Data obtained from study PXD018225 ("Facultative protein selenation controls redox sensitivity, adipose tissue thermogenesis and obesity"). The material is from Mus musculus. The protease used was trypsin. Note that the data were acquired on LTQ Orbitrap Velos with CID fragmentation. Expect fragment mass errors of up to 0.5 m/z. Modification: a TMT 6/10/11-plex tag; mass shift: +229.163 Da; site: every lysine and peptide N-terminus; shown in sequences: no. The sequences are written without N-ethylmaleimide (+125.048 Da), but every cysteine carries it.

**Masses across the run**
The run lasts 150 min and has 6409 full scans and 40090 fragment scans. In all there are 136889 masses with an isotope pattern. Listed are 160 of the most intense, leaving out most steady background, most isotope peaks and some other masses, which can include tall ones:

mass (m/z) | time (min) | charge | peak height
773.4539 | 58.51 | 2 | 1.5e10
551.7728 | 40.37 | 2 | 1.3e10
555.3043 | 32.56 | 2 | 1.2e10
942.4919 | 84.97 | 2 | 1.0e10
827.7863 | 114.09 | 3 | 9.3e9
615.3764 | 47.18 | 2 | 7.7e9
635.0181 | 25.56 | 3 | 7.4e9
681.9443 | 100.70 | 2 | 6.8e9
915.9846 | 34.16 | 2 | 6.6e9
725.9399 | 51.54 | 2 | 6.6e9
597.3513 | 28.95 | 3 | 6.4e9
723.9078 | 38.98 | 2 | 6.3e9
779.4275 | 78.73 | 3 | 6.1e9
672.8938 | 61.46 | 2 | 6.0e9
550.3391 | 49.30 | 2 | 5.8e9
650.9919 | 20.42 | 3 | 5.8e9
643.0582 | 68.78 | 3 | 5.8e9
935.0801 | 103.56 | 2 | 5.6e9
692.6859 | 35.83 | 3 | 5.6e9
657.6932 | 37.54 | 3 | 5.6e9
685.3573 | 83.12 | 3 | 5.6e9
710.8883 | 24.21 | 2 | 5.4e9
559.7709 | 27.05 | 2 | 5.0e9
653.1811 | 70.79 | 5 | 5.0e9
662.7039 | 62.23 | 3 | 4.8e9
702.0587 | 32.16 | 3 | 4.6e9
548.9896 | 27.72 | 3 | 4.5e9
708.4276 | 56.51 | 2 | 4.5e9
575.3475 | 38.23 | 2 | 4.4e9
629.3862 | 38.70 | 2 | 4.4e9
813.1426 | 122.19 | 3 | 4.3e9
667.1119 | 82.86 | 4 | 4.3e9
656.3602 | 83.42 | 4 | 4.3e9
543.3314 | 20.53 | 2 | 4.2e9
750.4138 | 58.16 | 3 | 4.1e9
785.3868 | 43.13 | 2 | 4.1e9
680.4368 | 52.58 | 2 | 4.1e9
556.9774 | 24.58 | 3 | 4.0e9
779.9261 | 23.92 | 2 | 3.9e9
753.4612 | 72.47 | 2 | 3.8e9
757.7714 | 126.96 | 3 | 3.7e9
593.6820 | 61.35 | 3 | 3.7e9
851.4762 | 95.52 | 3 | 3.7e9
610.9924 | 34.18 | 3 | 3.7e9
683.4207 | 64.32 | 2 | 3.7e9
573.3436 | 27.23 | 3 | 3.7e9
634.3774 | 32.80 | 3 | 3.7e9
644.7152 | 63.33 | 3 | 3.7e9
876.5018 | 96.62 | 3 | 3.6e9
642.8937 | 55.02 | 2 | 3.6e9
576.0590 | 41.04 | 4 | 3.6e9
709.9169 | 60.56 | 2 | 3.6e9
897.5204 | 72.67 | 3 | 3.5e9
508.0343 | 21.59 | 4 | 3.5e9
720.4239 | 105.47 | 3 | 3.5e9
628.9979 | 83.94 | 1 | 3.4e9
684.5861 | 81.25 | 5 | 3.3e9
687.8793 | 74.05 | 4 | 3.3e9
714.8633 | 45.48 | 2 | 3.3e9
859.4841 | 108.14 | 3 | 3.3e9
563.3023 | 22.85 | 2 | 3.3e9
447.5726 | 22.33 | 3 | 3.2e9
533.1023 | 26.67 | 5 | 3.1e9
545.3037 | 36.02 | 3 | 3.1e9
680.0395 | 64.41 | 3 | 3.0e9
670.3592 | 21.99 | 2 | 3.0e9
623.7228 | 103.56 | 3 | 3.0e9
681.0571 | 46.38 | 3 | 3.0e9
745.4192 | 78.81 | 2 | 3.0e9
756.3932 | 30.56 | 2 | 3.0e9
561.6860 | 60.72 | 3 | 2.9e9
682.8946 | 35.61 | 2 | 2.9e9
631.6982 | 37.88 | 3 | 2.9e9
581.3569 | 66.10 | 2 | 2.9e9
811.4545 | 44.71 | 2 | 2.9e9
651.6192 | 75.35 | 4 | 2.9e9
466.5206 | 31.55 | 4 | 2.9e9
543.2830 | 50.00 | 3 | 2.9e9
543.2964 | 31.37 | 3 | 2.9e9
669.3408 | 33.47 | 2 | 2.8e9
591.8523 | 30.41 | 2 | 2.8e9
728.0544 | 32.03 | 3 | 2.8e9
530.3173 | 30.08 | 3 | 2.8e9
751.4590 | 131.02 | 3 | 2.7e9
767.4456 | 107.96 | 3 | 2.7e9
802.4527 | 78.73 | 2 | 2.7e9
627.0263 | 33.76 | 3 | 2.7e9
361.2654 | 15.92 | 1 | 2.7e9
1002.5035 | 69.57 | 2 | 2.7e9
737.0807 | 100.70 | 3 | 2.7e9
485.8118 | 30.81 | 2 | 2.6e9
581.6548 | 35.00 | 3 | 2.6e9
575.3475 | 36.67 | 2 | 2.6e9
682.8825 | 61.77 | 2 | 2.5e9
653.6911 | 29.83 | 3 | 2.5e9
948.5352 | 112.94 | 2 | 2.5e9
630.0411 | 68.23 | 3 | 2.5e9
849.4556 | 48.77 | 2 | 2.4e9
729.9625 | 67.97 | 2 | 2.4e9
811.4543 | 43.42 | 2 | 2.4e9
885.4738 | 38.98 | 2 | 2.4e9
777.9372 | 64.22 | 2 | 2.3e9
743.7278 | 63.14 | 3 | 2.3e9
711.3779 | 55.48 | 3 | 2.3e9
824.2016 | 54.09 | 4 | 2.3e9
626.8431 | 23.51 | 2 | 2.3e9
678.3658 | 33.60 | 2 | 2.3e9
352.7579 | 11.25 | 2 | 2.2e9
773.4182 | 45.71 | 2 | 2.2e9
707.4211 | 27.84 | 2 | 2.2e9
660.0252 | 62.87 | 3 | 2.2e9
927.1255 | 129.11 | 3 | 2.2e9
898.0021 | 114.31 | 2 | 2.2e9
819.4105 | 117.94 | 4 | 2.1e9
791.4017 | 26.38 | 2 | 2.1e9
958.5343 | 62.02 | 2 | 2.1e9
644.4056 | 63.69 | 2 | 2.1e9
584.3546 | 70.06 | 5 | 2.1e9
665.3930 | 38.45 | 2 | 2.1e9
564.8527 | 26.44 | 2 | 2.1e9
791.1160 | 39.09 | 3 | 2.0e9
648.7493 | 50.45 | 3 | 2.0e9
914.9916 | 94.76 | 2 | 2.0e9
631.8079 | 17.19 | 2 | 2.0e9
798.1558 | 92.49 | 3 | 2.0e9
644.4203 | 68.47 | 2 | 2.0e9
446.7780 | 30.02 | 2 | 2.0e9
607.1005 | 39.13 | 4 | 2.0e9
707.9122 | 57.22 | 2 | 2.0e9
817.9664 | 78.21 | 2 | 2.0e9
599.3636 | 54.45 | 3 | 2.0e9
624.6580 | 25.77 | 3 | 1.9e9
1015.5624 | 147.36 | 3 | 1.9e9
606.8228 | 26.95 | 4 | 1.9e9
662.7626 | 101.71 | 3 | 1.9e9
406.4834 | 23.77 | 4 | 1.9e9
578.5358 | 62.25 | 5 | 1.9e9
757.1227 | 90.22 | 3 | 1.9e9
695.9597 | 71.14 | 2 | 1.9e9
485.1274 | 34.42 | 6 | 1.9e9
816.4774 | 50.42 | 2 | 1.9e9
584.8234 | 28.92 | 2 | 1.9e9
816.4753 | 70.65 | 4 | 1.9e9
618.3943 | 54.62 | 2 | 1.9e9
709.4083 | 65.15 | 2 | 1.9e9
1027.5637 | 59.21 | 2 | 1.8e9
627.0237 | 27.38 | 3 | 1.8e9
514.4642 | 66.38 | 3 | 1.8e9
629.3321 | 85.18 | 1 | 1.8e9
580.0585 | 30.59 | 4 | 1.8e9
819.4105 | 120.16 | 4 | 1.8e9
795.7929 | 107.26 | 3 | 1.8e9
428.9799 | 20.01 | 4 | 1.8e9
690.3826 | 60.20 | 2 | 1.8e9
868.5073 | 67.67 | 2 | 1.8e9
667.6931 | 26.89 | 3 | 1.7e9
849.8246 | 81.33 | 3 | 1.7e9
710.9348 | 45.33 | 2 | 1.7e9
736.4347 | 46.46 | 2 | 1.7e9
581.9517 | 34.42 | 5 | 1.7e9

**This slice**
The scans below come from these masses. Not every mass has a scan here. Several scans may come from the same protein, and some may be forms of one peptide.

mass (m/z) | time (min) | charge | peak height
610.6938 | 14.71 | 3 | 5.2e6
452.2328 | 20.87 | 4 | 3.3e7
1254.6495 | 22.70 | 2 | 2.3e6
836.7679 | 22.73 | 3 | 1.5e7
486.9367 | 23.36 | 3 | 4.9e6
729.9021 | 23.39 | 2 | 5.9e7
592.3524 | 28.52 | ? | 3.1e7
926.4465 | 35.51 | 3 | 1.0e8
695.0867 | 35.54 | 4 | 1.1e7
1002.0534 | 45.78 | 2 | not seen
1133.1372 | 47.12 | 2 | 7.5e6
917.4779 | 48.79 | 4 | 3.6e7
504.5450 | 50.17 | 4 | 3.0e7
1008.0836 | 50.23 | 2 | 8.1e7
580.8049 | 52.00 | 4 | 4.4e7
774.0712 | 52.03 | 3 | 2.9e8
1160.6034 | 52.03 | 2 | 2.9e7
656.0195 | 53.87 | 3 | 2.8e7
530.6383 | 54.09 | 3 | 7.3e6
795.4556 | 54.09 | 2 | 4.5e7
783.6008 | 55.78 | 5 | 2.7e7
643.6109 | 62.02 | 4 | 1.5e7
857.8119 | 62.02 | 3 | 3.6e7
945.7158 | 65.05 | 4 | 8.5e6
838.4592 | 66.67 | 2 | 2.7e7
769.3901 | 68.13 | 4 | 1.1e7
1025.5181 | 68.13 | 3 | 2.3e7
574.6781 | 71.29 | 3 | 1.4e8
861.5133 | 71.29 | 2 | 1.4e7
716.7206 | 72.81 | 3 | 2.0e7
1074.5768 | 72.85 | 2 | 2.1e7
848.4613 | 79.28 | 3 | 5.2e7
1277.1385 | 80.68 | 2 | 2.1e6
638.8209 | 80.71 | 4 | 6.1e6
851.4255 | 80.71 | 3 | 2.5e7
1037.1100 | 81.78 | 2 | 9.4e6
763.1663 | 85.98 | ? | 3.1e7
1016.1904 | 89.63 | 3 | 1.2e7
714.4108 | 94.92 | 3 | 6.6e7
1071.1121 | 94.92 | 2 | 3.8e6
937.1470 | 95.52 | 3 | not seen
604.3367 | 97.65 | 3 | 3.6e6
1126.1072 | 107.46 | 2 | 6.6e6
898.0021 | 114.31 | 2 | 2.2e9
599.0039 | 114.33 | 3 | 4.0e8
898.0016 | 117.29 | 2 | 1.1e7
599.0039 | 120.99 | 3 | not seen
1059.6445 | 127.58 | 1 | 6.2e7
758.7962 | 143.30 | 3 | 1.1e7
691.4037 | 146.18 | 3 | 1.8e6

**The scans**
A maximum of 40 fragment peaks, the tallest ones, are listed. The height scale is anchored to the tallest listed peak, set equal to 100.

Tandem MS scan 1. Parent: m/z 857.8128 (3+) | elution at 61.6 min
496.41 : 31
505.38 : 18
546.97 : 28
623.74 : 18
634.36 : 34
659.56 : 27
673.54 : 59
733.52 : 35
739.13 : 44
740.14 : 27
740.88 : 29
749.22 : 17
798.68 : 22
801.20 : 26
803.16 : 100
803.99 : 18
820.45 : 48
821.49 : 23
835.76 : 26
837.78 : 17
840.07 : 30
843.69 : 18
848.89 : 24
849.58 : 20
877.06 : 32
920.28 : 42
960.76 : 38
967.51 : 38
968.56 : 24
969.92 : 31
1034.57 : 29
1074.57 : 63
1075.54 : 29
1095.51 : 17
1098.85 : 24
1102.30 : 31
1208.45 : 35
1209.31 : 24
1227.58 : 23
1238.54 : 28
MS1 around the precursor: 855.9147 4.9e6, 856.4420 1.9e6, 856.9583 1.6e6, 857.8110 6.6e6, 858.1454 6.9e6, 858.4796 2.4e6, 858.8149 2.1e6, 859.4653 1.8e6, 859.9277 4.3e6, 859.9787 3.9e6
Top candidate: QKFETPGVMQFSVEEK, 99%
Fragment assignments:
y2: 505.38
y3: 634.36
y4: 733.52
y5: 820.45
y6: 967.51
y7: 1095.51
y11^2: 740.88
b4^2: 496.41
b5^2: 546.97
b7^2: 623.74
b8^2: 673.54
b9^2: 739.13
b10^2: 803.16
b12^2: 920.28
b13^2: 969.92
b5-H2O: 1074.57
b13-H2O^2: 960.76
b15^2 or y15-H2O^2: 1098.85
y5 iso1: 821.49
y6 iso1: 968.56
b5-H2O iso1: 1075.54

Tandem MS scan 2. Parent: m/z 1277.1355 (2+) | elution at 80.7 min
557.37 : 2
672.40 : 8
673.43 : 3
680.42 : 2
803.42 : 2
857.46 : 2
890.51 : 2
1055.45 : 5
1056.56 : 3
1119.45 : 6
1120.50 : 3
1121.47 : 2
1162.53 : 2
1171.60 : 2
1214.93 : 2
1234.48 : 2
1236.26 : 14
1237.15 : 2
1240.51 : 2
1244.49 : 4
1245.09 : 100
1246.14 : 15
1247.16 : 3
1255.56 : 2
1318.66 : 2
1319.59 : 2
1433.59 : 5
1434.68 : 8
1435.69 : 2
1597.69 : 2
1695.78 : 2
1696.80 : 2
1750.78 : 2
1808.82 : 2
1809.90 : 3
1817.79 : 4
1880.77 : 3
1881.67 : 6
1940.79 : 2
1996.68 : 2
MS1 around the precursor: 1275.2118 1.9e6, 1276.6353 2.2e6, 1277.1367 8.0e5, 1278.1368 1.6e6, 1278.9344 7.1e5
Top candidate: TIIDMSSAN[Deamidated]GVDYVIMGM[Oxidation]PHR, 50%; else TIIDMSSANGVDYVIMGM[Oxidation]PHR with an M+1 precursor, 20%; else TIIDMSSANGVDYVIM[Oxidation]GMPHR with an M+1 precursor, 10%
Fragment assignments (best match):
y9: 1119.45
y17: 1881.67
y19^2: 1055.45
b3: 557.37
b4: 672.40
b5: 803.42
b11: 1319.59
b12: 1434.68
b13: 1597.69
b14: 1696.80
b15: 1809.90
b16: 1940.79
b4 iso1: 673.43
y9 iso1: 1120.50
b12 iso1: 1435.69

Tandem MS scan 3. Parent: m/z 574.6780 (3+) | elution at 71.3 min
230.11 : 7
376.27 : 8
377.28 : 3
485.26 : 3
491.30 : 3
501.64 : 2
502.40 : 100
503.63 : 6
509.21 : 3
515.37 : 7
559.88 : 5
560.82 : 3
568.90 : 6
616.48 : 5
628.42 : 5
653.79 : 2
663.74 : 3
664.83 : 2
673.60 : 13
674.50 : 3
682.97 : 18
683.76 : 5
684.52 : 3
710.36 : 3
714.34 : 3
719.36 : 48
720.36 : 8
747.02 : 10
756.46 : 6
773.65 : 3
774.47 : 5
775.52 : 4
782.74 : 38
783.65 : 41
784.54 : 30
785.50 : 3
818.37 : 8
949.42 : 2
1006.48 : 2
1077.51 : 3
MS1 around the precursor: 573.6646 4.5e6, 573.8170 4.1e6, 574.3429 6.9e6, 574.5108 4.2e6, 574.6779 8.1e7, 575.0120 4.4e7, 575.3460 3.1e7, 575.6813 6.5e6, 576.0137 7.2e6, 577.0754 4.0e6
Top candidate: FNLDVMGAIRK, 99%
Fragment assignments:
y1: 376.27
y7^2: 502.40
y8^2: 559.88
y9^2: 616.48
y10^2: 673.60
b2: 491.30
b4: 719.36
b5: 818.37
b6: 949.42
b7: 1006.48
b8: 1077.51
y2-NH3: 515.37
y3-NH3: 628.42
y5-NH3: 756.46
b4 iso1: 720.36

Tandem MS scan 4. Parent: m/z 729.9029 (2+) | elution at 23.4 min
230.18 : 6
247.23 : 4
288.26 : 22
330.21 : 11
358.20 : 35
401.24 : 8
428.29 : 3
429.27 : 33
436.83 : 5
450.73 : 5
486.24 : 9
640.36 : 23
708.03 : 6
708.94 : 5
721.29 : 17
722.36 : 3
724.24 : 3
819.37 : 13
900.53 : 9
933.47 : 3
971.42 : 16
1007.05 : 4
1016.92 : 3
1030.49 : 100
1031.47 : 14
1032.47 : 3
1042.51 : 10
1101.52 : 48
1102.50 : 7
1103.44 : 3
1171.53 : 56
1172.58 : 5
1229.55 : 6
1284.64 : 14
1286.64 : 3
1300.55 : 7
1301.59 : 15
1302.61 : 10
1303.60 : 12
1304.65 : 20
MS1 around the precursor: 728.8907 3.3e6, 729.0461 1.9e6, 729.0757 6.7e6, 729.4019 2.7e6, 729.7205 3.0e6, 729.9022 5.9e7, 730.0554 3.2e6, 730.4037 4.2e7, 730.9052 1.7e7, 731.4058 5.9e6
Top candidate: QAPNPYAAEIR, 99%
Fragment assignments:
y2: 288.26
y7: 819.37
y8: 933.47
y9: 1030.49
y10: 1101.52
b1: 358.20
b2: 429.27
b4: 640.36
b6: 900.53
b7: 971.42
b8: 1042.51
b9: 1171.53
b10: 1284.64
a1: 330.21
a2: 401.24
y9 iso1: 1031.47
y10 iso1: 1102.50
b9 iso1: 1172.58

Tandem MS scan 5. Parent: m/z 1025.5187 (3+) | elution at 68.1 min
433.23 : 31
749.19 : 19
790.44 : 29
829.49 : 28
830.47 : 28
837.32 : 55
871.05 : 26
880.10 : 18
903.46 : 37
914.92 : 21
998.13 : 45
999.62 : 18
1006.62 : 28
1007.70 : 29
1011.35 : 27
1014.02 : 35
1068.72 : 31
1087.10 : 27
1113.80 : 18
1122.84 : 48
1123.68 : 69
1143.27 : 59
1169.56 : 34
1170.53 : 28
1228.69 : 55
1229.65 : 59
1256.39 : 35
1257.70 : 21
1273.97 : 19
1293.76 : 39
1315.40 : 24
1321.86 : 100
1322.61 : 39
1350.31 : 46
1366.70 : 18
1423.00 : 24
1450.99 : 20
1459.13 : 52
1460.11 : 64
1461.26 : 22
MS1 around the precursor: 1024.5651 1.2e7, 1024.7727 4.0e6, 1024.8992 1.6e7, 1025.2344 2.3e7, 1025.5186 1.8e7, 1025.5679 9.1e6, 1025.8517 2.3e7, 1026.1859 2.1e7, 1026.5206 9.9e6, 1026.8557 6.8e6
Top candidate: SMTAGESLYSSQNSSSPEVIEDIGK, 90%
Fragment assignments:
y2: 433.23
y5: 790.44
y6: 903.46
y9: 1228.69
b8: 1006.62
b9: 1169.56
b14^2: 837.32
b20^2: 1143.27
b23^2: 1321.86
b24^2: 1350.31
b16-H2O^2: 914.92
b22-H2O^2 or b10: 1256.39
b9 iso1: 1170.53

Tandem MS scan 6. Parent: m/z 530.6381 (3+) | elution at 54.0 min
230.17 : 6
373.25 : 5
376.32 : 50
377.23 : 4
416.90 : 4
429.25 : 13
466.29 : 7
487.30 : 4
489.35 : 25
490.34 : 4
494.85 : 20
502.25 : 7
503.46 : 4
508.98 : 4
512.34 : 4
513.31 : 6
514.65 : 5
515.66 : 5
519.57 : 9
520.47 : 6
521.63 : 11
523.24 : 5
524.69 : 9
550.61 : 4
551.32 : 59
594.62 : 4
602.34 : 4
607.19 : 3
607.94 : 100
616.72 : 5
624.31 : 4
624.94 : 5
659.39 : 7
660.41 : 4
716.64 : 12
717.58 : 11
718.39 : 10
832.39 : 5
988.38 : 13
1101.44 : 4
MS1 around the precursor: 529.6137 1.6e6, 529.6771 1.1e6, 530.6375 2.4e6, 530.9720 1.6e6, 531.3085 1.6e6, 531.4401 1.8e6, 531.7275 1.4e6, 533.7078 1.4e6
Top candidate: GCTSEVGLLK, 99%
Fragment assignments:
y1: 376.32
y2: 489.35
y3: 602.34
y4: 659.39
b5: 832.39
b5^2: 416.90
b6^2: 466.29
b7: 988.38
b7^2: 494.85
b8: 1101.44
b8^2: 551.32
b9^2: 607.94
a2: 487.30
p-H2O^3: 524.69
y1 iso1: 377.23
y2 iso1: 490.34
y4 iso1: 660.41

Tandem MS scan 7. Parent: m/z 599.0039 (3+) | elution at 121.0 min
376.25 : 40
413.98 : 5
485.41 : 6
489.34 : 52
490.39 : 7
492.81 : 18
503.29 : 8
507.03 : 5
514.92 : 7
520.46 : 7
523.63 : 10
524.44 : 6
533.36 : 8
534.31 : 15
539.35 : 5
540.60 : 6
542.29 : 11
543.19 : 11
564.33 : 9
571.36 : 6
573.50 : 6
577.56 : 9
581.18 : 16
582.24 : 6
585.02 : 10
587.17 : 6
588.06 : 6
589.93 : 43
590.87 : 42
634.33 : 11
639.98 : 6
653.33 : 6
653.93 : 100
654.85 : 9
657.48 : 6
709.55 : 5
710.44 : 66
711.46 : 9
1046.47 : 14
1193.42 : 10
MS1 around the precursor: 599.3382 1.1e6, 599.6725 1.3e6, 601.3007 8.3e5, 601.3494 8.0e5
Top candidate: CMQLTDFILK, 99%
Fragment assignments:
y1: 376.25
y2: 489.34
b6: 1046.47
b6^2: 523.63
b7: 1193.42
b8^2: 653.93
b9^2: 710.44
b2-H2O: 571.36
b6-H2O^2: 514.92
y2 iso1: 490.39

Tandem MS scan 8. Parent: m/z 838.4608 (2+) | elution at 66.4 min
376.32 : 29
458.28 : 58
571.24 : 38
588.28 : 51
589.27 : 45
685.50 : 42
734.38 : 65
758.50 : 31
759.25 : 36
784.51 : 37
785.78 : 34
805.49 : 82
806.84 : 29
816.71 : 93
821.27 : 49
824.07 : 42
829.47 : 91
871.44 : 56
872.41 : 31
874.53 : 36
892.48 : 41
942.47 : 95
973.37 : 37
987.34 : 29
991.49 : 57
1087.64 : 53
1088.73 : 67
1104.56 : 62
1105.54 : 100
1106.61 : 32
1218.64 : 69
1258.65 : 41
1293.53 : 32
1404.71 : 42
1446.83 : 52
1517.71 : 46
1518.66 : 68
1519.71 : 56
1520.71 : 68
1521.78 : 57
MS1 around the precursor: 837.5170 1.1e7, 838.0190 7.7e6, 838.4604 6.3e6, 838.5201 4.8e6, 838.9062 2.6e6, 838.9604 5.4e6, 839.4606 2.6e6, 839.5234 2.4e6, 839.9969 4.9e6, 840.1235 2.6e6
Top candidate: CLYASVLTAQPR, 99%
Fragment assignments:
y6: 685.50
y7: 784.51
y8: 871.44
y9: 942.47
y10: 1105.54
y11: 1218.64
b1: 458.28
b2: 571.24
b3: 734.38
b4: 805.49
b5: 892.48
b6: 991.49
b7: 1104.56
b10: 1404.71
b9-H2O: 1258.65
p-H2O^2: 829.47
y8 iso1: 872.41
y10 iso1: 1106.61

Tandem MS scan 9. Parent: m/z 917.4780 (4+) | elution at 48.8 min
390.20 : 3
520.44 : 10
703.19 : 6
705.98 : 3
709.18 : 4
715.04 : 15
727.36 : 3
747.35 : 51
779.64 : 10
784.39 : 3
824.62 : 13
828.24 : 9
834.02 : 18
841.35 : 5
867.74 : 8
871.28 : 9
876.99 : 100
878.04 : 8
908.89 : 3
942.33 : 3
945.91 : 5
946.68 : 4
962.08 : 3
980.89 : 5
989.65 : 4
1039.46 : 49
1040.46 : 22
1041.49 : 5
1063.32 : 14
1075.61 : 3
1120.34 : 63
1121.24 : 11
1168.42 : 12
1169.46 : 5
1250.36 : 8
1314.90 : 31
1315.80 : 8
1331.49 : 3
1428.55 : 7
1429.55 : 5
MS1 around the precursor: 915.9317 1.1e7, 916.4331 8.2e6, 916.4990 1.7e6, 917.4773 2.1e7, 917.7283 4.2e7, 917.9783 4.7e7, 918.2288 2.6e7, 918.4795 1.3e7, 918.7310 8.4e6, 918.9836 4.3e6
Top candidate: KPAPPQGSRPESTVSFNPYEPTGGPWGPDR, 90%
Fragment assignments:
y6: 727.36
y7: 784.39
y8: 841.35
y9: 942.33
y10: 1039.46
y10^2: 520.44
y11: 1168.42
y12: 1331.49
y13: 1428.55
y13^2: 715.04
b14^2: 945.91
b16^2: 1063.32
b17^2: 1120.34
b17^3: 747.35
b18^3: 779.64
b19^2: 1250.36
b19^3: 834.02
b20^2: 1314.90
b20^3: 876.99
a4: 824.62
y10 iso1: 1040.46
y11 iso1: 1169.46
y13 iso1: 1429.55

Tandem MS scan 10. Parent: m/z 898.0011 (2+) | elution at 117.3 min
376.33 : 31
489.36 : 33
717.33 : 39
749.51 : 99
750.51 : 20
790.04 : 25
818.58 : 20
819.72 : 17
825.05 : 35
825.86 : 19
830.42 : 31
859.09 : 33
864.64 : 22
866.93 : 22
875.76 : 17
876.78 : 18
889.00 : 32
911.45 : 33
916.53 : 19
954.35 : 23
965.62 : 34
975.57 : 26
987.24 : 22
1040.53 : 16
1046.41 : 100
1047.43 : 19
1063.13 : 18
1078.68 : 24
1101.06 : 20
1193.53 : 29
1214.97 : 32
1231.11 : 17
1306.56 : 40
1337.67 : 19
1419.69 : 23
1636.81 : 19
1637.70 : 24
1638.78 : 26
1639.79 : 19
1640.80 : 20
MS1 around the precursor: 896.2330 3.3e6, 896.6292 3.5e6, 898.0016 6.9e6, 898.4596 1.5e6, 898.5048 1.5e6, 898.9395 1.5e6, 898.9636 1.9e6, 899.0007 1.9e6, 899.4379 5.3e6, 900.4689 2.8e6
The same neutral mass as scan 7, in a different charge state, but 4 min earlier. Shared peaks include scan 7's b6, b7, y1 and y2.
Top candidate: CMQLTDFILK, 99%
Fragment assignments:
y1: 376.33
y2: 489.36
y4: 749.51
y5: 864.64
y6: 965.62
y7: 1078.68
y9: 1337.67
b3: 717.33
b4: 830.42
b6: 1046.41
b7: 1193.53
b8: 1306.56
b9: 1419.69
p-H2O^2: 889.00
y4 iso1: 750.51
b6 iso1: 1047.43

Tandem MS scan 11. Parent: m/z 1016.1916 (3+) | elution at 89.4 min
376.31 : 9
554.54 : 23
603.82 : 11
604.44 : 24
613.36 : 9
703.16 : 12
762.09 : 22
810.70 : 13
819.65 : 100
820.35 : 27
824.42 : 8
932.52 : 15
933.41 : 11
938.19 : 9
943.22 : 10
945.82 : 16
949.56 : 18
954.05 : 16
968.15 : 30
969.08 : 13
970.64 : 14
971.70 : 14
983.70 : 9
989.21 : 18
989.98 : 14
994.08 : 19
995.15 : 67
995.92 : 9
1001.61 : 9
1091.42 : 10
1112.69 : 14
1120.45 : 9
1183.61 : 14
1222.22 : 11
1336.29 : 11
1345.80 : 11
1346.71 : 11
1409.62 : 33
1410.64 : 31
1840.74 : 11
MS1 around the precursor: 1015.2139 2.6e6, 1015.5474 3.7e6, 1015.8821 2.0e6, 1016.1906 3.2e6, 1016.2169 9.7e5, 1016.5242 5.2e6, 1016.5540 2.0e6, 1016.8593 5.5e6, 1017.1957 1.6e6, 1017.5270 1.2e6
Top candidate: VVNAPIFHVNSDDPEAVM[Oxidation]YVCK, 99%
Fragment assignments:
y1: 376.31
y2: 604.44
y7: 1183.61
y9: 1409.62
y11^2: 820.35
y13: 1840.74
b4: 613.36
b8^2: 554.54
b9^2: 603.82
b12^2: 762.09
b13^2: 819.65
b15^2: 932.52
b16^2: 968.15
b18^2: 1091.42
b20^2: 1222.22
b21^2: 1336.29
b13-H2O^2: 810.70
b7 or y14^2: 970.64
y6 or y16^2: 1112.69
y9 iso1: 1410.64

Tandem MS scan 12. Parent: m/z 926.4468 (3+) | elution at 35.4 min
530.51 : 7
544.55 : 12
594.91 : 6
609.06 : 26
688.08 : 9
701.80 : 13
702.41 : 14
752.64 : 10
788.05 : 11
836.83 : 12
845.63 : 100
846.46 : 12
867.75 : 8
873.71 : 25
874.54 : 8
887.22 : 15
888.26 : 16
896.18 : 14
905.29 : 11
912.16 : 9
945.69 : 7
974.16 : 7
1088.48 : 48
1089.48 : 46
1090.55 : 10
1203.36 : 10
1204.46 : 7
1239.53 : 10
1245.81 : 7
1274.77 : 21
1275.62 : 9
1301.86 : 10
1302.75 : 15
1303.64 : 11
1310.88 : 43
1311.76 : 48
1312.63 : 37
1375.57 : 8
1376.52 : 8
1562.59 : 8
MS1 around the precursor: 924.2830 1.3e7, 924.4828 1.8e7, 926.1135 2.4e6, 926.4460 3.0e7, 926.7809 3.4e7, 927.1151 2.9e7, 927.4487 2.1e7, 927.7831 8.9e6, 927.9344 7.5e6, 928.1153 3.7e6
Top candidate: AGNEKEEGETADTVGCCSLR, 99%
Fragment assignments:
y6: 888.26
y8: 1088.48
y9: 1203.36
y11: 1375.57
y11^2: 688.08
y19^2: 1239.53
b7^2: 609.06
b9^2: 701.80
b11^2: 788.05
b13^2: 896.18
b14^2: 945.69
b15^2: 974.16
b18^2: 1245.81
b10^2 or y12^2: 752.64
b12^2 or y14^2: 845.63
y9 iso1: 1204.46
y11 iso1: 1376.52

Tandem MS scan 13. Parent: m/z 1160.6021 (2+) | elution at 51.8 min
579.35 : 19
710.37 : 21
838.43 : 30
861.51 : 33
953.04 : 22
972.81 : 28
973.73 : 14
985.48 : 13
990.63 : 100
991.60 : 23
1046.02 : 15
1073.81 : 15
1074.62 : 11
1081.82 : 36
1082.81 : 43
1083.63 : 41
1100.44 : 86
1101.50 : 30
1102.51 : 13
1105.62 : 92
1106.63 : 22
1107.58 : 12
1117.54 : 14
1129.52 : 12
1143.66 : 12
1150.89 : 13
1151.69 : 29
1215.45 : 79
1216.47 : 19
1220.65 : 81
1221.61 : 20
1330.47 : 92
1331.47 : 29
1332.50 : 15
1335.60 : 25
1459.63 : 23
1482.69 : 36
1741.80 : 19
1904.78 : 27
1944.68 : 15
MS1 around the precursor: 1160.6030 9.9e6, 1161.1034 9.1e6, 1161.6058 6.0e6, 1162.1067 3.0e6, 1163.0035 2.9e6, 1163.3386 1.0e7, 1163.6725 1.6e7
Top candidate: WYMQFDDDEKQK, 99%
Fragment assignments:
y3: 861.51
y4: 990.63
y5: 1105.62
y6: 1220.65
y7: 1335.60
y8: 1482.69
y10: 1741.80
y11: 1904.78
y11^2: 953.04
b2: 579.35
b3: 710.37
b4: 838.43
b5: 985.48
b6: 1100.44
b7: 1215.45
b8: 1330.47
b9: 1459.63
b11^2: 972.81
p-H2O^2: 1151.69
y4 iso1: 991.60
b6 iso1: 1101.50
y5 iso1: 1106.63
b7 iso1: 1216.47
y6 iso1: 1221.61
b8 iso1: 1331.47

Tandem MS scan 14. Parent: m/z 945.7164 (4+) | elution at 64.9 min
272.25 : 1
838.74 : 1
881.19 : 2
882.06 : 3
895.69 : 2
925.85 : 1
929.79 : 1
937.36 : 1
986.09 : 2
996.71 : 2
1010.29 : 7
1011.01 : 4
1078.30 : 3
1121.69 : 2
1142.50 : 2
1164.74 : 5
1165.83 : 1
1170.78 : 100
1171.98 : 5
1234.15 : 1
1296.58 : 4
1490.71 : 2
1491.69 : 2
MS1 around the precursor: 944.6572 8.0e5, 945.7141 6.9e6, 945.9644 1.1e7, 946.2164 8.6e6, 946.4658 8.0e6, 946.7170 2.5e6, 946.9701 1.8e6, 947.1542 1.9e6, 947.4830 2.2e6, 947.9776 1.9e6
Top candidate: VELCAQGSPDLAHLDDGPYEAGGEKEQDPR, 60%
Fragment assignments:
y2: 272.25
y16^2: 996.71
y18^2: 1121.69
b8: 1142.50
b16^2: 1010.29
b18-H2O^2: 1078.30

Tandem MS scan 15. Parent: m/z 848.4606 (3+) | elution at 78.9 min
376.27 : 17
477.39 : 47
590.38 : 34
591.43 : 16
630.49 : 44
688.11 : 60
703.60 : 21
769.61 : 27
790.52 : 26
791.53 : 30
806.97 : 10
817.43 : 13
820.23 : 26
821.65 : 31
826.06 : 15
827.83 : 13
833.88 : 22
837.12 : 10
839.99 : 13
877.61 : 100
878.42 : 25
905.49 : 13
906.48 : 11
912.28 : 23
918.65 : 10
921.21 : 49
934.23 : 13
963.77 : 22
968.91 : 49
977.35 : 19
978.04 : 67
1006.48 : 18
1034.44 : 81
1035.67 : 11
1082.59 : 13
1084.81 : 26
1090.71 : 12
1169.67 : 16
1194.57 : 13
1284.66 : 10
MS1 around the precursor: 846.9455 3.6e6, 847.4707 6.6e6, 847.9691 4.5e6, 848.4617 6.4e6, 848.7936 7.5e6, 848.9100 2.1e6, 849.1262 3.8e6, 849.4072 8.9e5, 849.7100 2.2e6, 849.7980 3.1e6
Top candidate: RAQIFPMADDYTDSLITK, 99%
Fragment assignments:
y1: 376.27
y2: 477.39
y3: 590.38
y4: 703.60
y5: 790.52
y6: 905.49
y7: 1006.48
y8: 1169.67
y9: 1284.66
b9^2: 630.49
b10^2: 688.11
b11^2: 769.61
b12^2: 820.23
b13^2: 877.61
b14^2: 921.21
b15^2: 977.35
b16^2: 1034.44
b17^2: 1084.81
y3 iso1: 591.43

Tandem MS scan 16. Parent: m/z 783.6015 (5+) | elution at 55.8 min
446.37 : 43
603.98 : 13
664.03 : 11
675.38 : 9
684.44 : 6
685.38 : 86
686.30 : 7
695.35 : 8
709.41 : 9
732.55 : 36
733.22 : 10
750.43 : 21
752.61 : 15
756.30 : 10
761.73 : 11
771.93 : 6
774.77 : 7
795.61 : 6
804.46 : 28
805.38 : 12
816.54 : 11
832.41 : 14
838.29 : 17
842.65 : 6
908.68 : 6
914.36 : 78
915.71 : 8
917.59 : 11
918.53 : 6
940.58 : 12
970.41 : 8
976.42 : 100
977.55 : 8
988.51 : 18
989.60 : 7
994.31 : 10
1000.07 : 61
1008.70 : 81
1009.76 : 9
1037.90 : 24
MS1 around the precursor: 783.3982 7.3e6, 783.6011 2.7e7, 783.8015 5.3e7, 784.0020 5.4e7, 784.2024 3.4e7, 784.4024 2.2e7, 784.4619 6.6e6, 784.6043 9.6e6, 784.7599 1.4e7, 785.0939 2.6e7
Top candidate: YPNAELAWCQEEHKNQGYYDYVKPR, 99%
Fragment assignments:
y5^2: 446.37
y9^2: 695.35
y11^2: 816.54
y12^3: 664.03
y14^3: 752.61
y15^3: 795.61
y16^3: 838.29
y17^3: 914.36
y18^3: 976.42
y19^3: 1000.07
y20^3: 1037.90
b4: 675.38
b5: 804.46
b6: 917.59
b7: 988.51
b16^3: 842.65
b20^3: 1008.70
b5 iso1: 805.38
b6 iso1: 918.53

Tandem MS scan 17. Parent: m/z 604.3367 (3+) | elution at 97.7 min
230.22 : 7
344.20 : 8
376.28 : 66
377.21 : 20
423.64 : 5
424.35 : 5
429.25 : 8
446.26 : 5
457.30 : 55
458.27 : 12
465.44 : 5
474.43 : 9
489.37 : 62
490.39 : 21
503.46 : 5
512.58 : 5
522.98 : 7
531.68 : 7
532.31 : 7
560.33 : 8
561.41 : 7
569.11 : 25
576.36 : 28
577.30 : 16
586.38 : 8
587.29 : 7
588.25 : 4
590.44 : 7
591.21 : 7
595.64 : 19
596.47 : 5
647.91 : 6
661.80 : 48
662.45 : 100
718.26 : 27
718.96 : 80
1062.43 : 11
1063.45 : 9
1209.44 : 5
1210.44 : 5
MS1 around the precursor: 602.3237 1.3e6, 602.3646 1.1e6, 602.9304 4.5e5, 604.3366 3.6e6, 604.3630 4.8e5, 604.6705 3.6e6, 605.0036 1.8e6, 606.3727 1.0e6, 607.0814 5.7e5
Against scan 7, the neutral mass is about 16.00 Da heavier. Recurring here: scan 7's y1 and y2. Moved by the same mass, divided by the ion's charge: that scan's b6 to 1062.43, b7 to 1209.44, b8^2 to 661.80, b9^2 to 718.26.
Top candidate: CM[Oxidation]QLTDFILK, 99%
Fragment assignments:
y1: 376.28
y2: 489.37
b6: 1062.43
b7: 1209.44
b8^2: 661.80
b9^2: 718.26
b5-H2O^2: 465.44
b6-H2O^2: 522.98
b5^2 or y6-H2O^2: 474.43
y1 iso1: 377.21
y2 iso1: 490.39
b6 iso1: 1063.45

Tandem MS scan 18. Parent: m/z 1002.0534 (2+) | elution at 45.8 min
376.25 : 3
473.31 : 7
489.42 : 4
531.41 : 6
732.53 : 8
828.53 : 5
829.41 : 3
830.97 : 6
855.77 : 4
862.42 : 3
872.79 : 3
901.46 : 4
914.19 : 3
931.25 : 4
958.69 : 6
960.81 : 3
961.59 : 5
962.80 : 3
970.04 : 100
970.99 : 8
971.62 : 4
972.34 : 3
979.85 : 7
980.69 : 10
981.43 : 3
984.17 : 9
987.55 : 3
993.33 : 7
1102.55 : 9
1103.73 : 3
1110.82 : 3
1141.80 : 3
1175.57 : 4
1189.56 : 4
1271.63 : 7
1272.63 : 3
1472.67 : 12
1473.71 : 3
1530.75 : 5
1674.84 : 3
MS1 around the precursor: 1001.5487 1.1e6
Top candidate: VTTPWSPASDATSPK, 99%
Fragment assignments:
y1: 376.25
y2: 473.31
y5: 732.53
y9: 1102.55
y10: 1189.56
y12: 1472.67
y14: 1674.84
b3: 531.41
b6: 901.46
b10: 1271.63
b13: 1530.75
y8-H2O: 987.55
b7-H2O: 980.69
y9 iso1: 1103.73
b10 iso1: 1272.63
y12 iso1: 1473.71

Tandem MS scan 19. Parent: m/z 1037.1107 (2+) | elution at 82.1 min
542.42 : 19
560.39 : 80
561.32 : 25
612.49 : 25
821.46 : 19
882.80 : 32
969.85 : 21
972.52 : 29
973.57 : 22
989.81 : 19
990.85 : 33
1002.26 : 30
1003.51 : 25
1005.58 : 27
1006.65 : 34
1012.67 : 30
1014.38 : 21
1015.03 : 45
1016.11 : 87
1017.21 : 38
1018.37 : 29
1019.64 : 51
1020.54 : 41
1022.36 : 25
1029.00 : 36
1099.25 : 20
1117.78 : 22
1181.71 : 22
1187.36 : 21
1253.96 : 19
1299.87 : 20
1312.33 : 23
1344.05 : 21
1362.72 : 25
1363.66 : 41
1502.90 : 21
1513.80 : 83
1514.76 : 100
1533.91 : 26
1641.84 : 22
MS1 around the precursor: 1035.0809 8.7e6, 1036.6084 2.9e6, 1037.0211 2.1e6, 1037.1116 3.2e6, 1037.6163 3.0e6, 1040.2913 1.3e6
Top candidate: VLVAVGNGNGAAGFAIGK, 55%
Fragment assignments:
y6: 821.46
y13: 1362.72
b4: 612.49
b7: 882.80
b11: 1181.71
y10-NH3: 1117.78
p-NH3^2: 1029.00

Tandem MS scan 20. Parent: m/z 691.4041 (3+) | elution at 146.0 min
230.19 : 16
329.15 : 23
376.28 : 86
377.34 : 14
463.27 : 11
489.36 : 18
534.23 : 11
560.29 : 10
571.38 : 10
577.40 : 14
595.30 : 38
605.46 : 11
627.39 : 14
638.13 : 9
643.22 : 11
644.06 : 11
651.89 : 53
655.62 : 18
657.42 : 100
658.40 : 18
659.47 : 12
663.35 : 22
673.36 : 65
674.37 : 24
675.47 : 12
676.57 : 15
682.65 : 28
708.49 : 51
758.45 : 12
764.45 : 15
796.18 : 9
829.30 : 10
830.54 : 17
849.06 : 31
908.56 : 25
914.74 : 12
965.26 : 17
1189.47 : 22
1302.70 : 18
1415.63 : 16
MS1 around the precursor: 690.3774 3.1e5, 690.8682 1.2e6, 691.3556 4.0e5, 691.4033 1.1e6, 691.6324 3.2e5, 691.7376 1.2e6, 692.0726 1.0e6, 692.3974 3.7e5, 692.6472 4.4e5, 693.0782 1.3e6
Top candidate: FGLEGCEVLIPALK, 99%
Fragment assignments:
y1: 376.28
y2: 489.36
y3: 560.29
y4: 657.42
y4^2: 329.15
b8: 1189.47
b8^2: 595.30
b9: 1302.70
b9^2: 651.89
b10: 1415.63
b10^2: 708.49

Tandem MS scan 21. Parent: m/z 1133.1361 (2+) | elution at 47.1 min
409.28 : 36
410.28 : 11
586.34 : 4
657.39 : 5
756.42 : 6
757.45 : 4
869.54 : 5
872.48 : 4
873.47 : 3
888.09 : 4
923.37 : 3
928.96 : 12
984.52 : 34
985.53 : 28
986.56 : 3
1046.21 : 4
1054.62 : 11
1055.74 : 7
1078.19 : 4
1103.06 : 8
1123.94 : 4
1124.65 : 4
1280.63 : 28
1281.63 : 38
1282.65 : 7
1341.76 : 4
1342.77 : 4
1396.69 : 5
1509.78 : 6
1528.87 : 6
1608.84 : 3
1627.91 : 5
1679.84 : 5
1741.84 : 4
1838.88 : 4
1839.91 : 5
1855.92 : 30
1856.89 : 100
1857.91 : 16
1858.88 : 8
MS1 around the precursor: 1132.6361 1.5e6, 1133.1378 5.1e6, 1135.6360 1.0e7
Top candidate: VQEAVLDKWVN[Deamidated]DPHR, 85%
Fragment assignments:
y3: 409.28
y8: 1281.63
y9: 1396.69
y12: 1679.84
b3: 586.34
b4: 657.39
b5: 756.42
b6: 869.54
b7: 984.52
b8: 1341.76
b11: 1741.84
b12: 1856.89
b12^2: 928.96
b14^2: 1046.21
b12-H2O: 1838.88
b12-NH3: 1839.91
y3 iso1: 410.28
y8 iso1: 1282.65
b12 iso1: 1857.91

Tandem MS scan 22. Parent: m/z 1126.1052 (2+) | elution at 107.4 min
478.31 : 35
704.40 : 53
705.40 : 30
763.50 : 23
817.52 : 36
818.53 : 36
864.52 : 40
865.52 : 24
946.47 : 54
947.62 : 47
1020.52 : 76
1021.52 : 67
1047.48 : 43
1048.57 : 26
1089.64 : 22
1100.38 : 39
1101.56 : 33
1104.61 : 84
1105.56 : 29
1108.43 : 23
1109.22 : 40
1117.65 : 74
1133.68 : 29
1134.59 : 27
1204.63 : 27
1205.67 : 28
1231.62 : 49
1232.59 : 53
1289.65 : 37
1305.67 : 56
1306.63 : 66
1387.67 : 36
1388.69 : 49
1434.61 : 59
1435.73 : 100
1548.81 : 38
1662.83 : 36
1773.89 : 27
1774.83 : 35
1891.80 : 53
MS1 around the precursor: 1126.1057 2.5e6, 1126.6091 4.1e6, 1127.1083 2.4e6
Top candidate: MTQNIETALGVTGVEGVFR, 99%
Fragment assignments:
y4: 478.31
y7: 763.50
y8: 864.52
y10: 1020.52
y11: 1133.68
y12: 1204.63
y13: 1305.67
y14: 1434.61
b4: 704.40
b5: 817.52
b6: 946.47
b7: 1047.48
b9: 1231.62
b11: 1387.67
b15: 1773.89
b4 iso1: 705.40
y8 iso1: 865.52
b7 iso1: 1048.57
b15 iso1: 1774.83

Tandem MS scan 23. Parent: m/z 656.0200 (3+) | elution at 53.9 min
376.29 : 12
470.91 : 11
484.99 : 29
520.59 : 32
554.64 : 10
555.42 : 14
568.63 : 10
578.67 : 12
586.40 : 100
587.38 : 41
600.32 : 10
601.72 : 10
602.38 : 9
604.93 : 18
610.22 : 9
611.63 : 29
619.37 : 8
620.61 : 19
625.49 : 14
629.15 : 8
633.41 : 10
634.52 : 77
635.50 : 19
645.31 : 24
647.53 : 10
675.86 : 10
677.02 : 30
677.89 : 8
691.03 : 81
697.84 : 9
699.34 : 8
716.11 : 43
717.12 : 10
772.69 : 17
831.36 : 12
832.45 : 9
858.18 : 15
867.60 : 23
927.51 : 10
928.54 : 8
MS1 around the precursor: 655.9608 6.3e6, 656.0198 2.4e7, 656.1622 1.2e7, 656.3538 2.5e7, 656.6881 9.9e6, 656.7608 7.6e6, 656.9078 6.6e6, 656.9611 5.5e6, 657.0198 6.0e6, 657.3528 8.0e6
Top candidate: DLEEDHACIPIK, 99%
Fragment assignments:
y1: 376.29
y3: 586.40
y5: 927.51
y7^2: 568.63
b5: 831.36
b6^2: 484.99
b7^2: 520.59
b8^2: 634.52
b9^2: 691.03
y4 or b4-NH3: 699.34

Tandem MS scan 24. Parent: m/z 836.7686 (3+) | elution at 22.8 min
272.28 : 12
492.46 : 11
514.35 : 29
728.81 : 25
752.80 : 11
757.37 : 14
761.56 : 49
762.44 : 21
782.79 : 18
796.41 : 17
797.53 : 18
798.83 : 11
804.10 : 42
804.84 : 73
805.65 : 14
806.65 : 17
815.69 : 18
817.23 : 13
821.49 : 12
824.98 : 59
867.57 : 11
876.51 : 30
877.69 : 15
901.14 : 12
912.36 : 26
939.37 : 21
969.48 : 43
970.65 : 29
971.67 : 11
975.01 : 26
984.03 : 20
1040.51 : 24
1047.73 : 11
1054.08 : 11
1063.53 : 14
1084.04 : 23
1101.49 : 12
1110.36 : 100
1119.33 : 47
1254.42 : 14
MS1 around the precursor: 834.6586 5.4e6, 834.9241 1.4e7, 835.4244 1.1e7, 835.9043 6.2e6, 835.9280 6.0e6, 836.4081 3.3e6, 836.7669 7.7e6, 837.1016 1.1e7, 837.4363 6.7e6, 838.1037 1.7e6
Top candidate: AAAAPGSGNGVGGGGGTAGPGSGAGTLPR, 90%
Fragment assignments:
y10: 912.36
y11: 969.48
y12: 1040.51
b4: 514.35
b10^2: 492.46
b19^2: 798.83
b27^2: 1119.33
b18-H2O^2: 761.56
b27-H2O^2: 1110.36
y2 or y5^2: 272.28
y11 iso1: 970.65

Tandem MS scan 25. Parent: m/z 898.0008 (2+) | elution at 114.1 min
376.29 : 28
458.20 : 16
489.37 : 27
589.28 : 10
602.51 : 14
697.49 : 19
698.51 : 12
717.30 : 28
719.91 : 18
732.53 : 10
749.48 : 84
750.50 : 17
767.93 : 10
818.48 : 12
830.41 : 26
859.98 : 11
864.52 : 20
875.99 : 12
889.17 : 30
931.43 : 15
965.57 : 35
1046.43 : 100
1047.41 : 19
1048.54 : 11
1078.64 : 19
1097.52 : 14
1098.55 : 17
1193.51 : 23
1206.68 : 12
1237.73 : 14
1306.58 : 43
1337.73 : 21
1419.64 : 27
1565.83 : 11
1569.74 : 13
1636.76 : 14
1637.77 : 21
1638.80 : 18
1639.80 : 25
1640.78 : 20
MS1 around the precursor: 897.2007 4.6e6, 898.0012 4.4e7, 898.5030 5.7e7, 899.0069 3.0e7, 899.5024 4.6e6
The same precursor as scan 10, but 3 min earlier. Recurring here: scan 10's b9, y1, y2, y4, y5, y6, y7 and y9.
Top candidate: CMQLTDFILK, 99%
Fragment assignments:
y1: 376.29
y2: 489.37
y3: 602.51
y4: 749.48
y5: 864.52
y6: 965.57
y7: 1078.64
y8: 1206.68
y9: 1337.73
b1: 458.20
b2: 589.28
b3: 717.30
b4: 830.41
b5: 931.43
b6: 1046.43
b7: 1193.51
b8: 1306.58
b9: 1419.64
y4-NH3: 732.53
p-H2O^2: 889.17
y4 iso1: 750.50
b6 iso1: 1047.41

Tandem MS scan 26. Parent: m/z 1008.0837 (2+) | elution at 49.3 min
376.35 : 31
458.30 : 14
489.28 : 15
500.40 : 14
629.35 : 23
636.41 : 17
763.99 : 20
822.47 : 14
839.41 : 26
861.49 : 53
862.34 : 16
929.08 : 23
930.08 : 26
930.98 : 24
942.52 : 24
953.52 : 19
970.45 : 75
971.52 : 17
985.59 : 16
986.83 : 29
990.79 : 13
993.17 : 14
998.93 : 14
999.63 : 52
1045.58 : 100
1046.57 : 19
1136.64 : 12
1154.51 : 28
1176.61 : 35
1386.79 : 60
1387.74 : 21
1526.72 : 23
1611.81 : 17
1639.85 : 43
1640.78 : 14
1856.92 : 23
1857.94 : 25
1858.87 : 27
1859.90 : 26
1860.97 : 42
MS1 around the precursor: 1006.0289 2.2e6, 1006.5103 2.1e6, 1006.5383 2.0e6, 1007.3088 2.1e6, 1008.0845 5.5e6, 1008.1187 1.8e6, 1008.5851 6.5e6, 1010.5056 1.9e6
Top candidate: NREPLMPSPQFIK, 99%
Fragment assignments:
y1: 376.35
y2: 489.28
y3: 636.41
y5: 861.49
y7: 1045.58
y8: 1176.61
y10: 1386.79
b2: 500.40
b3: 629.35
b5: 839.41
b6: 970.45
b8: 1154.51
b11: 1526.72
b11^2: 763.99
b12: 1639.85
b5-NH3: 822.47
b6-NH3: 953.52
b8-H2O: 1136.64
a6: 942.52
a12: 1611.81
p-H2O^2: 998.93
y5 iso1: 862.34
b6 iso1: 971.52
y7 iso1: 1046.57
y10 iso1: 1387.74
b12 iso1: 1640.78

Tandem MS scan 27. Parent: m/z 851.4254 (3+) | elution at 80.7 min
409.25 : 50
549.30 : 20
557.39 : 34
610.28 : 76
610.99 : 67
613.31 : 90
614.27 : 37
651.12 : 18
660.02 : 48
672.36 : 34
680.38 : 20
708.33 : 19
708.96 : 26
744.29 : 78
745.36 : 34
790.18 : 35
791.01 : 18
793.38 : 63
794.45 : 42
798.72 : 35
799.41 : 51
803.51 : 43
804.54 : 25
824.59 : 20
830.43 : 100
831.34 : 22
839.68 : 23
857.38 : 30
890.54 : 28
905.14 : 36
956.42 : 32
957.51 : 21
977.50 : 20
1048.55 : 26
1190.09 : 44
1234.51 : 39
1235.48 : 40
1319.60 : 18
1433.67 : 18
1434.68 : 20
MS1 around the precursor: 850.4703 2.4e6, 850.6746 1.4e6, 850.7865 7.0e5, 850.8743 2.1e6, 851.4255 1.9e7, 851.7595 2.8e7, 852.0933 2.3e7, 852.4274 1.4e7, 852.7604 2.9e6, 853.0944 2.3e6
Top candidate: TIIDMSSANGVDYVIMGM[Oxidation]PHR, 90%; else TIIDMSSANGVDYVIM[Oxidation]GMPHR, 10%
Too few site-determining ions to place the modification firmly.
Fragment assignments (best match):
y3: 409.25
y5: 613.31
y6: 744.29
y7: 857.38
y8: 956.42
y10: 1234.51
b3: 557.39
b4: 672.36
b5: 803.51
b6: 890.54
b7: 977.50
b8: 1048.55
b10^2: 610.28
b11^2: 660.02
b12: 1433.67
b13^2: 798.72
b15^2: 905.14
b11-H2O^2: 651.12
b12-H2O^2: 708.33
b14-H2O^2: 839.68
y5 iso1: 614.27
y6 iso1: 745.36
b5 iso1: 804.54
y8 iso1: 957.51

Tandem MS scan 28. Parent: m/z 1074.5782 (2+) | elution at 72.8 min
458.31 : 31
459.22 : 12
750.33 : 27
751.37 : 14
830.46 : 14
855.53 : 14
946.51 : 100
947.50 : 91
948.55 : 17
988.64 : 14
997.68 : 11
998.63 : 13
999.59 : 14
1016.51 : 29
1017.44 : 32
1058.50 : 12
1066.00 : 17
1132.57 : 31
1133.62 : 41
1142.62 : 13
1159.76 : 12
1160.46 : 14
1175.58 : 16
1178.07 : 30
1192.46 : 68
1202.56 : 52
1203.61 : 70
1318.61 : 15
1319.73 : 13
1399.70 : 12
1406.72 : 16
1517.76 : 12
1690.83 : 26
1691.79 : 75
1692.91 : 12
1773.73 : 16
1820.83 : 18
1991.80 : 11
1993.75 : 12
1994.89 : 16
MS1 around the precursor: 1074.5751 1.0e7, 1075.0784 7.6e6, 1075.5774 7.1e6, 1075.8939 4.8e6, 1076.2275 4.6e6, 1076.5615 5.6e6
Top candidate: VEPSTSWWPVSSAEK, 90%
Fragment assignments:
y5: 750.33
y7: 946.51
y8: 1132.57
y9: 1318.61
y13: 1690.83
b2: 458.31
b6: 830.46
b7: 1016.51
b8: 1202.56
b7-H2O: 998.63
b2 iso1: 459.22
y5 iso1: 751.37
y9 iso1: 1319.73

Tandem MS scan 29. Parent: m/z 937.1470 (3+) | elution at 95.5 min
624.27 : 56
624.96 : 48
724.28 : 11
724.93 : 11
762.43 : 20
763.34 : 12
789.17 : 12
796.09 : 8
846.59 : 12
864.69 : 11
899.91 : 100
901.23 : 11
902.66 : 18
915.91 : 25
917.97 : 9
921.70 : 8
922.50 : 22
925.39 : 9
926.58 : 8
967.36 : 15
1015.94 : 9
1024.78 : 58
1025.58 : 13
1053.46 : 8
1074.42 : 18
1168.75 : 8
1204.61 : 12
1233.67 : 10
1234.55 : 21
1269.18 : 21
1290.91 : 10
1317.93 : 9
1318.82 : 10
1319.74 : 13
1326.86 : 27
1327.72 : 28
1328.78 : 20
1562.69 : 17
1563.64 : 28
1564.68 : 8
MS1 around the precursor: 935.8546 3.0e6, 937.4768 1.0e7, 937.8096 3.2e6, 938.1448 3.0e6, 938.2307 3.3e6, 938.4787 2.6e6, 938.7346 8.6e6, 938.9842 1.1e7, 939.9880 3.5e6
Top candidate: LMTEKADAEENLEDVMEEVR, 99%
Fragment assignments:
y6: 762.43
y10: 1233.67
y13: 1562.69
y16^2: 1053.46
y18^2: 1168.75
y19^2: 1234.55
b7^2: 624.27
b8: 1318.82
b9^2: 724.28
b10^2: 789.17
b12^2: 902.66
b13^2: 967.36
b14^2: 1024.78
b15^2: 1074.42
y6 iso1: 763.34

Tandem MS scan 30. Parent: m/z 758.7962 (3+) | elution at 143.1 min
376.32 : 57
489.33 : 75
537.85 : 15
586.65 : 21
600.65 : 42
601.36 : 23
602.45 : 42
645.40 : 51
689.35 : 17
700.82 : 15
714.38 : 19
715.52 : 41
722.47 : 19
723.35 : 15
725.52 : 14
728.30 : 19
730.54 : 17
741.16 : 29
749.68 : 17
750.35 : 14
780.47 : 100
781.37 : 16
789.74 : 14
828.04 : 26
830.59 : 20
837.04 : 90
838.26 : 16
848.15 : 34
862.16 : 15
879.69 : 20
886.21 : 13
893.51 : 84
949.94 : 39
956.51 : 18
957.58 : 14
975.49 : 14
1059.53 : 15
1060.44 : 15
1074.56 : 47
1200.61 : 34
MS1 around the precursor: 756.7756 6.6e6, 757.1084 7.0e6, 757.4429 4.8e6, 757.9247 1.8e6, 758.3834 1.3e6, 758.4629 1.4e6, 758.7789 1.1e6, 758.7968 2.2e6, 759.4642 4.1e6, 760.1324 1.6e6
Top candidate: RIEQLSPFPFDLLLK, 99%
Fragment assignments:
y1: 376.32
y2: 489.33
y3: 602.45
y4: 715.52
y5: 830.59
y7: 1074.56
y7^2: 537.85
b6: 956.51
b8: 1200.61
b8^2: 600.65
b11^2: 780.47
b12^2: 837.04
b13^2: 893.51
b14^2: 949.94
y13-H2O^2: 879.69
b12-H2O^2: 828.04
b10-NH3^2 or b10-H2O^2: 714.38
b6 iso1: 957.58

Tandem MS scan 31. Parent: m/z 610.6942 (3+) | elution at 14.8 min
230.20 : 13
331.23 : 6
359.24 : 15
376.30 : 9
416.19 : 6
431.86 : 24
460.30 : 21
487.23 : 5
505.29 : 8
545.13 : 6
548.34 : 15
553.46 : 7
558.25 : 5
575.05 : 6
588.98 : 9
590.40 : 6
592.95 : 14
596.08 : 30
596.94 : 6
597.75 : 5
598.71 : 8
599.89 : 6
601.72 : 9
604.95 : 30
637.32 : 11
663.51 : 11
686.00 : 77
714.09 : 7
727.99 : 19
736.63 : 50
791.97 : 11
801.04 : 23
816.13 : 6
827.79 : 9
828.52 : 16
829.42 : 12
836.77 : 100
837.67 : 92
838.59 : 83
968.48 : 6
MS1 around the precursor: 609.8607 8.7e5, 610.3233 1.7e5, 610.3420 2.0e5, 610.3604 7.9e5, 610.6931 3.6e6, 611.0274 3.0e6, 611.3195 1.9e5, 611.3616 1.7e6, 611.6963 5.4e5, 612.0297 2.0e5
Top candidate: ETPPANEKEK, 99%
Fragment assignments:
y1: 376.30
y2: 505.29
y3^2: 431.86
y5^2: 553.46
y6^2: 588.98
y7^2: 637.32
y8^2: 686.00
y9^2: 736.63
b1: 359.24
b2: 460.30
b7: 968.48
b8^2: 663.51
a1: 331.23
p-H2O^3: 604.95

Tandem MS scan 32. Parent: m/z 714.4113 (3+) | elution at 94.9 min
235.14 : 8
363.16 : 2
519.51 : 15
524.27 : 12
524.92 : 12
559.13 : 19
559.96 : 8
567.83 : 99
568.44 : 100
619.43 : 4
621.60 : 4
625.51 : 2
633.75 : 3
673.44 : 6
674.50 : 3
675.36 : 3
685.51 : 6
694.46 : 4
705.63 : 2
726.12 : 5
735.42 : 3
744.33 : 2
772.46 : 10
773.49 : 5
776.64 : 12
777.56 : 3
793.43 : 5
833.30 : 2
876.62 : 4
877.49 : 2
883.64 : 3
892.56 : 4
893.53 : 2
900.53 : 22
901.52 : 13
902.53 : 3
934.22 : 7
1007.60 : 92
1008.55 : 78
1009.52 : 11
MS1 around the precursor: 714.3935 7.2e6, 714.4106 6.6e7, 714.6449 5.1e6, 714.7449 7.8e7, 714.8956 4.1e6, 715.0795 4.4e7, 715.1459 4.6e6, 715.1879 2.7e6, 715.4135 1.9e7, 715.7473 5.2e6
Top candidate: FLGFVVDPHQVNVAITR, 99%
Fragment assignments:
y6: 673.44
y7: 772.46
y8: 900.53
y9^2: 519.51
y10^2: 567.83
y11^2: 625.51
b4: 694.46
b5: 793.43
b6: 892.56
b7: 1007.60
b10^2: 685.51
y6 iso1: 674.50
y7 iso1: 773.49
b6 iso1: 893.53
y8 iso1: 901.52

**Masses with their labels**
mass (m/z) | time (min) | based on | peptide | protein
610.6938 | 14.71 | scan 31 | ETPPANEKEK | Alas1
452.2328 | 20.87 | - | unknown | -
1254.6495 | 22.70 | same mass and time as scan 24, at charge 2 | AAAAPGSGNGVGGGGGTAGPGSGAGTLPR | Tomm70
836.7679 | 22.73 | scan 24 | AAAAPGSGNGVGGGGGTAGPGSGAGTLPR | Tomm70
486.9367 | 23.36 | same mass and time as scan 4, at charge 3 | QAPNPYAAEIR | Helz2
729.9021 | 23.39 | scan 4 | QAPNPYAAEIR | Helz2
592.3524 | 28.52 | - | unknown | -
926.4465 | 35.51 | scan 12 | AGNEKEEGETADTVGCCSLR | Top1
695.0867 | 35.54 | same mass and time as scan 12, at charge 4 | AGNEKEEGETADTVGCCSLR | Top1
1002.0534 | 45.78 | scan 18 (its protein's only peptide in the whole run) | VTTPWSPASDATSPK | Mtnap1 (rests on one peptide)
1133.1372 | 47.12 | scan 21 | VQEAVLDKWVN[Deamidated]DPHR | Golph3
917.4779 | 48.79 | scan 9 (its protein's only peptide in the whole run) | KPAPPQGSRPESTVSFNPYEPTGGPWGPDR | Syk (rests on one peptide)
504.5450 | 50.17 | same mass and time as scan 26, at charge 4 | NREPLMPSPQFIK | Tomm70
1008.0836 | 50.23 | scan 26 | NREPLMPSPQFIK | Tomm70
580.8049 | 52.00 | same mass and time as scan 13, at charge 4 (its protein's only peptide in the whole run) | WYMQFDDDEKQK | Ap2s1 (rests on one peptide)
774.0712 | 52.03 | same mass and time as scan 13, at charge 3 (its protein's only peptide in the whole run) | WYMQFDDDEKQK | Ap2s1 (rests on one peptide)
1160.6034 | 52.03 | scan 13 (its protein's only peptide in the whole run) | WYMQFDDDEKQK | Ap2s1 (rests on one peptide)
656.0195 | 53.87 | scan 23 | DLEEDHACIPIK | Eef2
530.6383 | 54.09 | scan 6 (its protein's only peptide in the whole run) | GCTSEVGLLK | Tmem45a (rests on one peptide)
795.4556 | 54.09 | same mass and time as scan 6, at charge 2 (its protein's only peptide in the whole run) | GCTSEVGLLK | Tmem45a (rests on one peptide)
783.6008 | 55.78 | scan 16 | YPNAELAWCQEEHKNQGYYDYVKPR | Ogdh
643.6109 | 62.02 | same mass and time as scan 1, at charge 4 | QKFETPGVMQFSVEEK | a variant or close relative of Ogdh
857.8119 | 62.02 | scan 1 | QKFETPGVMQFSVEEK | a variant or close relative of Ogdh
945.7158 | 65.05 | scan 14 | VELCAQGSPDLAHLDDGPYEAGGEKEQDPR (uncertain) | Itga7, if the peptide is right
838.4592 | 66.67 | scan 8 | CLYASVLTAQPR | Eef2
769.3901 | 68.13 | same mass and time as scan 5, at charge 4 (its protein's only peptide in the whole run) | SMTAGESLYSSQNSSSPEVIEDIGK | Igtp (rests on one peptide)
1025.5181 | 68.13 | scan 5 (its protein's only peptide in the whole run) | SMTAGESLYSSQNSSSPEVIEDIGK | Igtp (rests on one peptide)
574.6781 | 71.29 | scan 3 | FNLDVMGAIRK | Itga7
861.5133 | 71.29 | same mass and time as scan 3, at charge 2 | FNLDVMGAIRK | Itga7
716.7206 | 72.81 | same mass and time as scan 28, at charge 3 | VEPSTSWWPVSSAEK | Itga7
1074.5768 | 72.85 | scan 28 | VEPSTSWWPVSSAEK | Itga7
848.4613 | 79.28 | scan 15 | RAQIFPMADDYTDSLITK | Alas1
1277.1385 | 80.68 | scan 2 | TIIDMSSAN[Deamidated]GVDYVIMGM[Oxidation]PHR (modification uncertain) | Ogdh
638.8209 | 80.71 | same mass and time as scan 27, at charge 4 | TIIDMSSANGVDYVIMGM[Oxidation]PHR (site uncertain) | Ogdh
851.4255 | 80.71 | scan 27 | TIIDMSSANGVDYVIMGM[Oxidation]PHR (site uncertain) | Ogdh
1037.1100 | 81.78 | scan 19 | VLVAVGNGNGAAGFAIGK (uncertain) | Mrps5, if the peptide is right
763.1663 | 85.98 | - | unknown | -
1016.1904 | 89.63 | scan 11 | VVNAPIFHVNSDDPEAVM[Oxidation]YVCK | Ogdh
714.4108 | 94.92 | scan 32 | FLGFVVDPHQVNVAITR | Helz2
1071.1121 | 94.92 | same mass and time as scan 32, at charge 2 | FLGFVVDPHQVNVAITR | Helz2
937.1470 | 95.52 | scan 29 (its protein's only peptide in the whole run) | LMTEKADAEENLEDVMEEVR | Lmbrd2 (rests on one peptide)
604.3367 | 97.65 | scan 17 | CM[Oxidation]QLTDFILK | Rpl14
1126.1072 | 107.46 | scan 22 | MTQNIETALGVTGVEGVFR | Smg1
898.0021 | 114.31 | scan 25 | CMQLTDFILK | Rpl14
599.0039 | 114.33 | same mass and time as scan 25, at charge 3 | CMQLTDFILK | Rpl14
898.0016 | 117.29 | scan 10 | CMQLTDFILK | Rpl14
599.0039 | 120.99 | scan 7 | CMQLTDFILK | Rpl14
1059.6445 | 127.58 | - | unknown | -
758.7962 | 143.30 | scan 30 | RIEQLSPFPFDLLLK | Ogdh
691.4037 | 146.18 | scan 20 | FGLEGCEVLIPALK | Ogdh

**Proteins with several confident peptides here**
- Scans 1, 2, 11, 16, 20, 27 and 30: 6 peptides of 2-oxoglutarate dehydrogenase complex component E1 (Ogdh, Q60597) or of its close relatives.
- Scans 3 and 28: 2 peptides of Integrin alpha-7 (Itga7, Q61738). These scans cover residues 34-44 and 972-986 of its 1179 residues. Scan 14 may belong here too.
- Scans 4 and 32: 2 peptides of 3'-5' exoribonuclease HELZ2 (Helz2, E9QAM5). These scans cover residues 2586-2596 and 2882-2898 of its 2947 residues.
- Scans 8 and 23: 2 peptides of Elongation factor 2 (Eef2, P58252). These scans cover residues 560-571 and 728-739 of its 858 residues.
- Scans 15 and 31: 2 peptides of 5-aminolevulinate synthase, non-specific, mitochondrial (Alas1, Q8VC19). These scans cover residues 60-69 and 227-244 of its 642 residues.
- Scans 24 and 26: 2 peptides of Mitochondrial import receptor subunit TOM70 (Tomm70, Q9CZW5). These scans cover residues 13-41 and 249-261 of its 611 residues.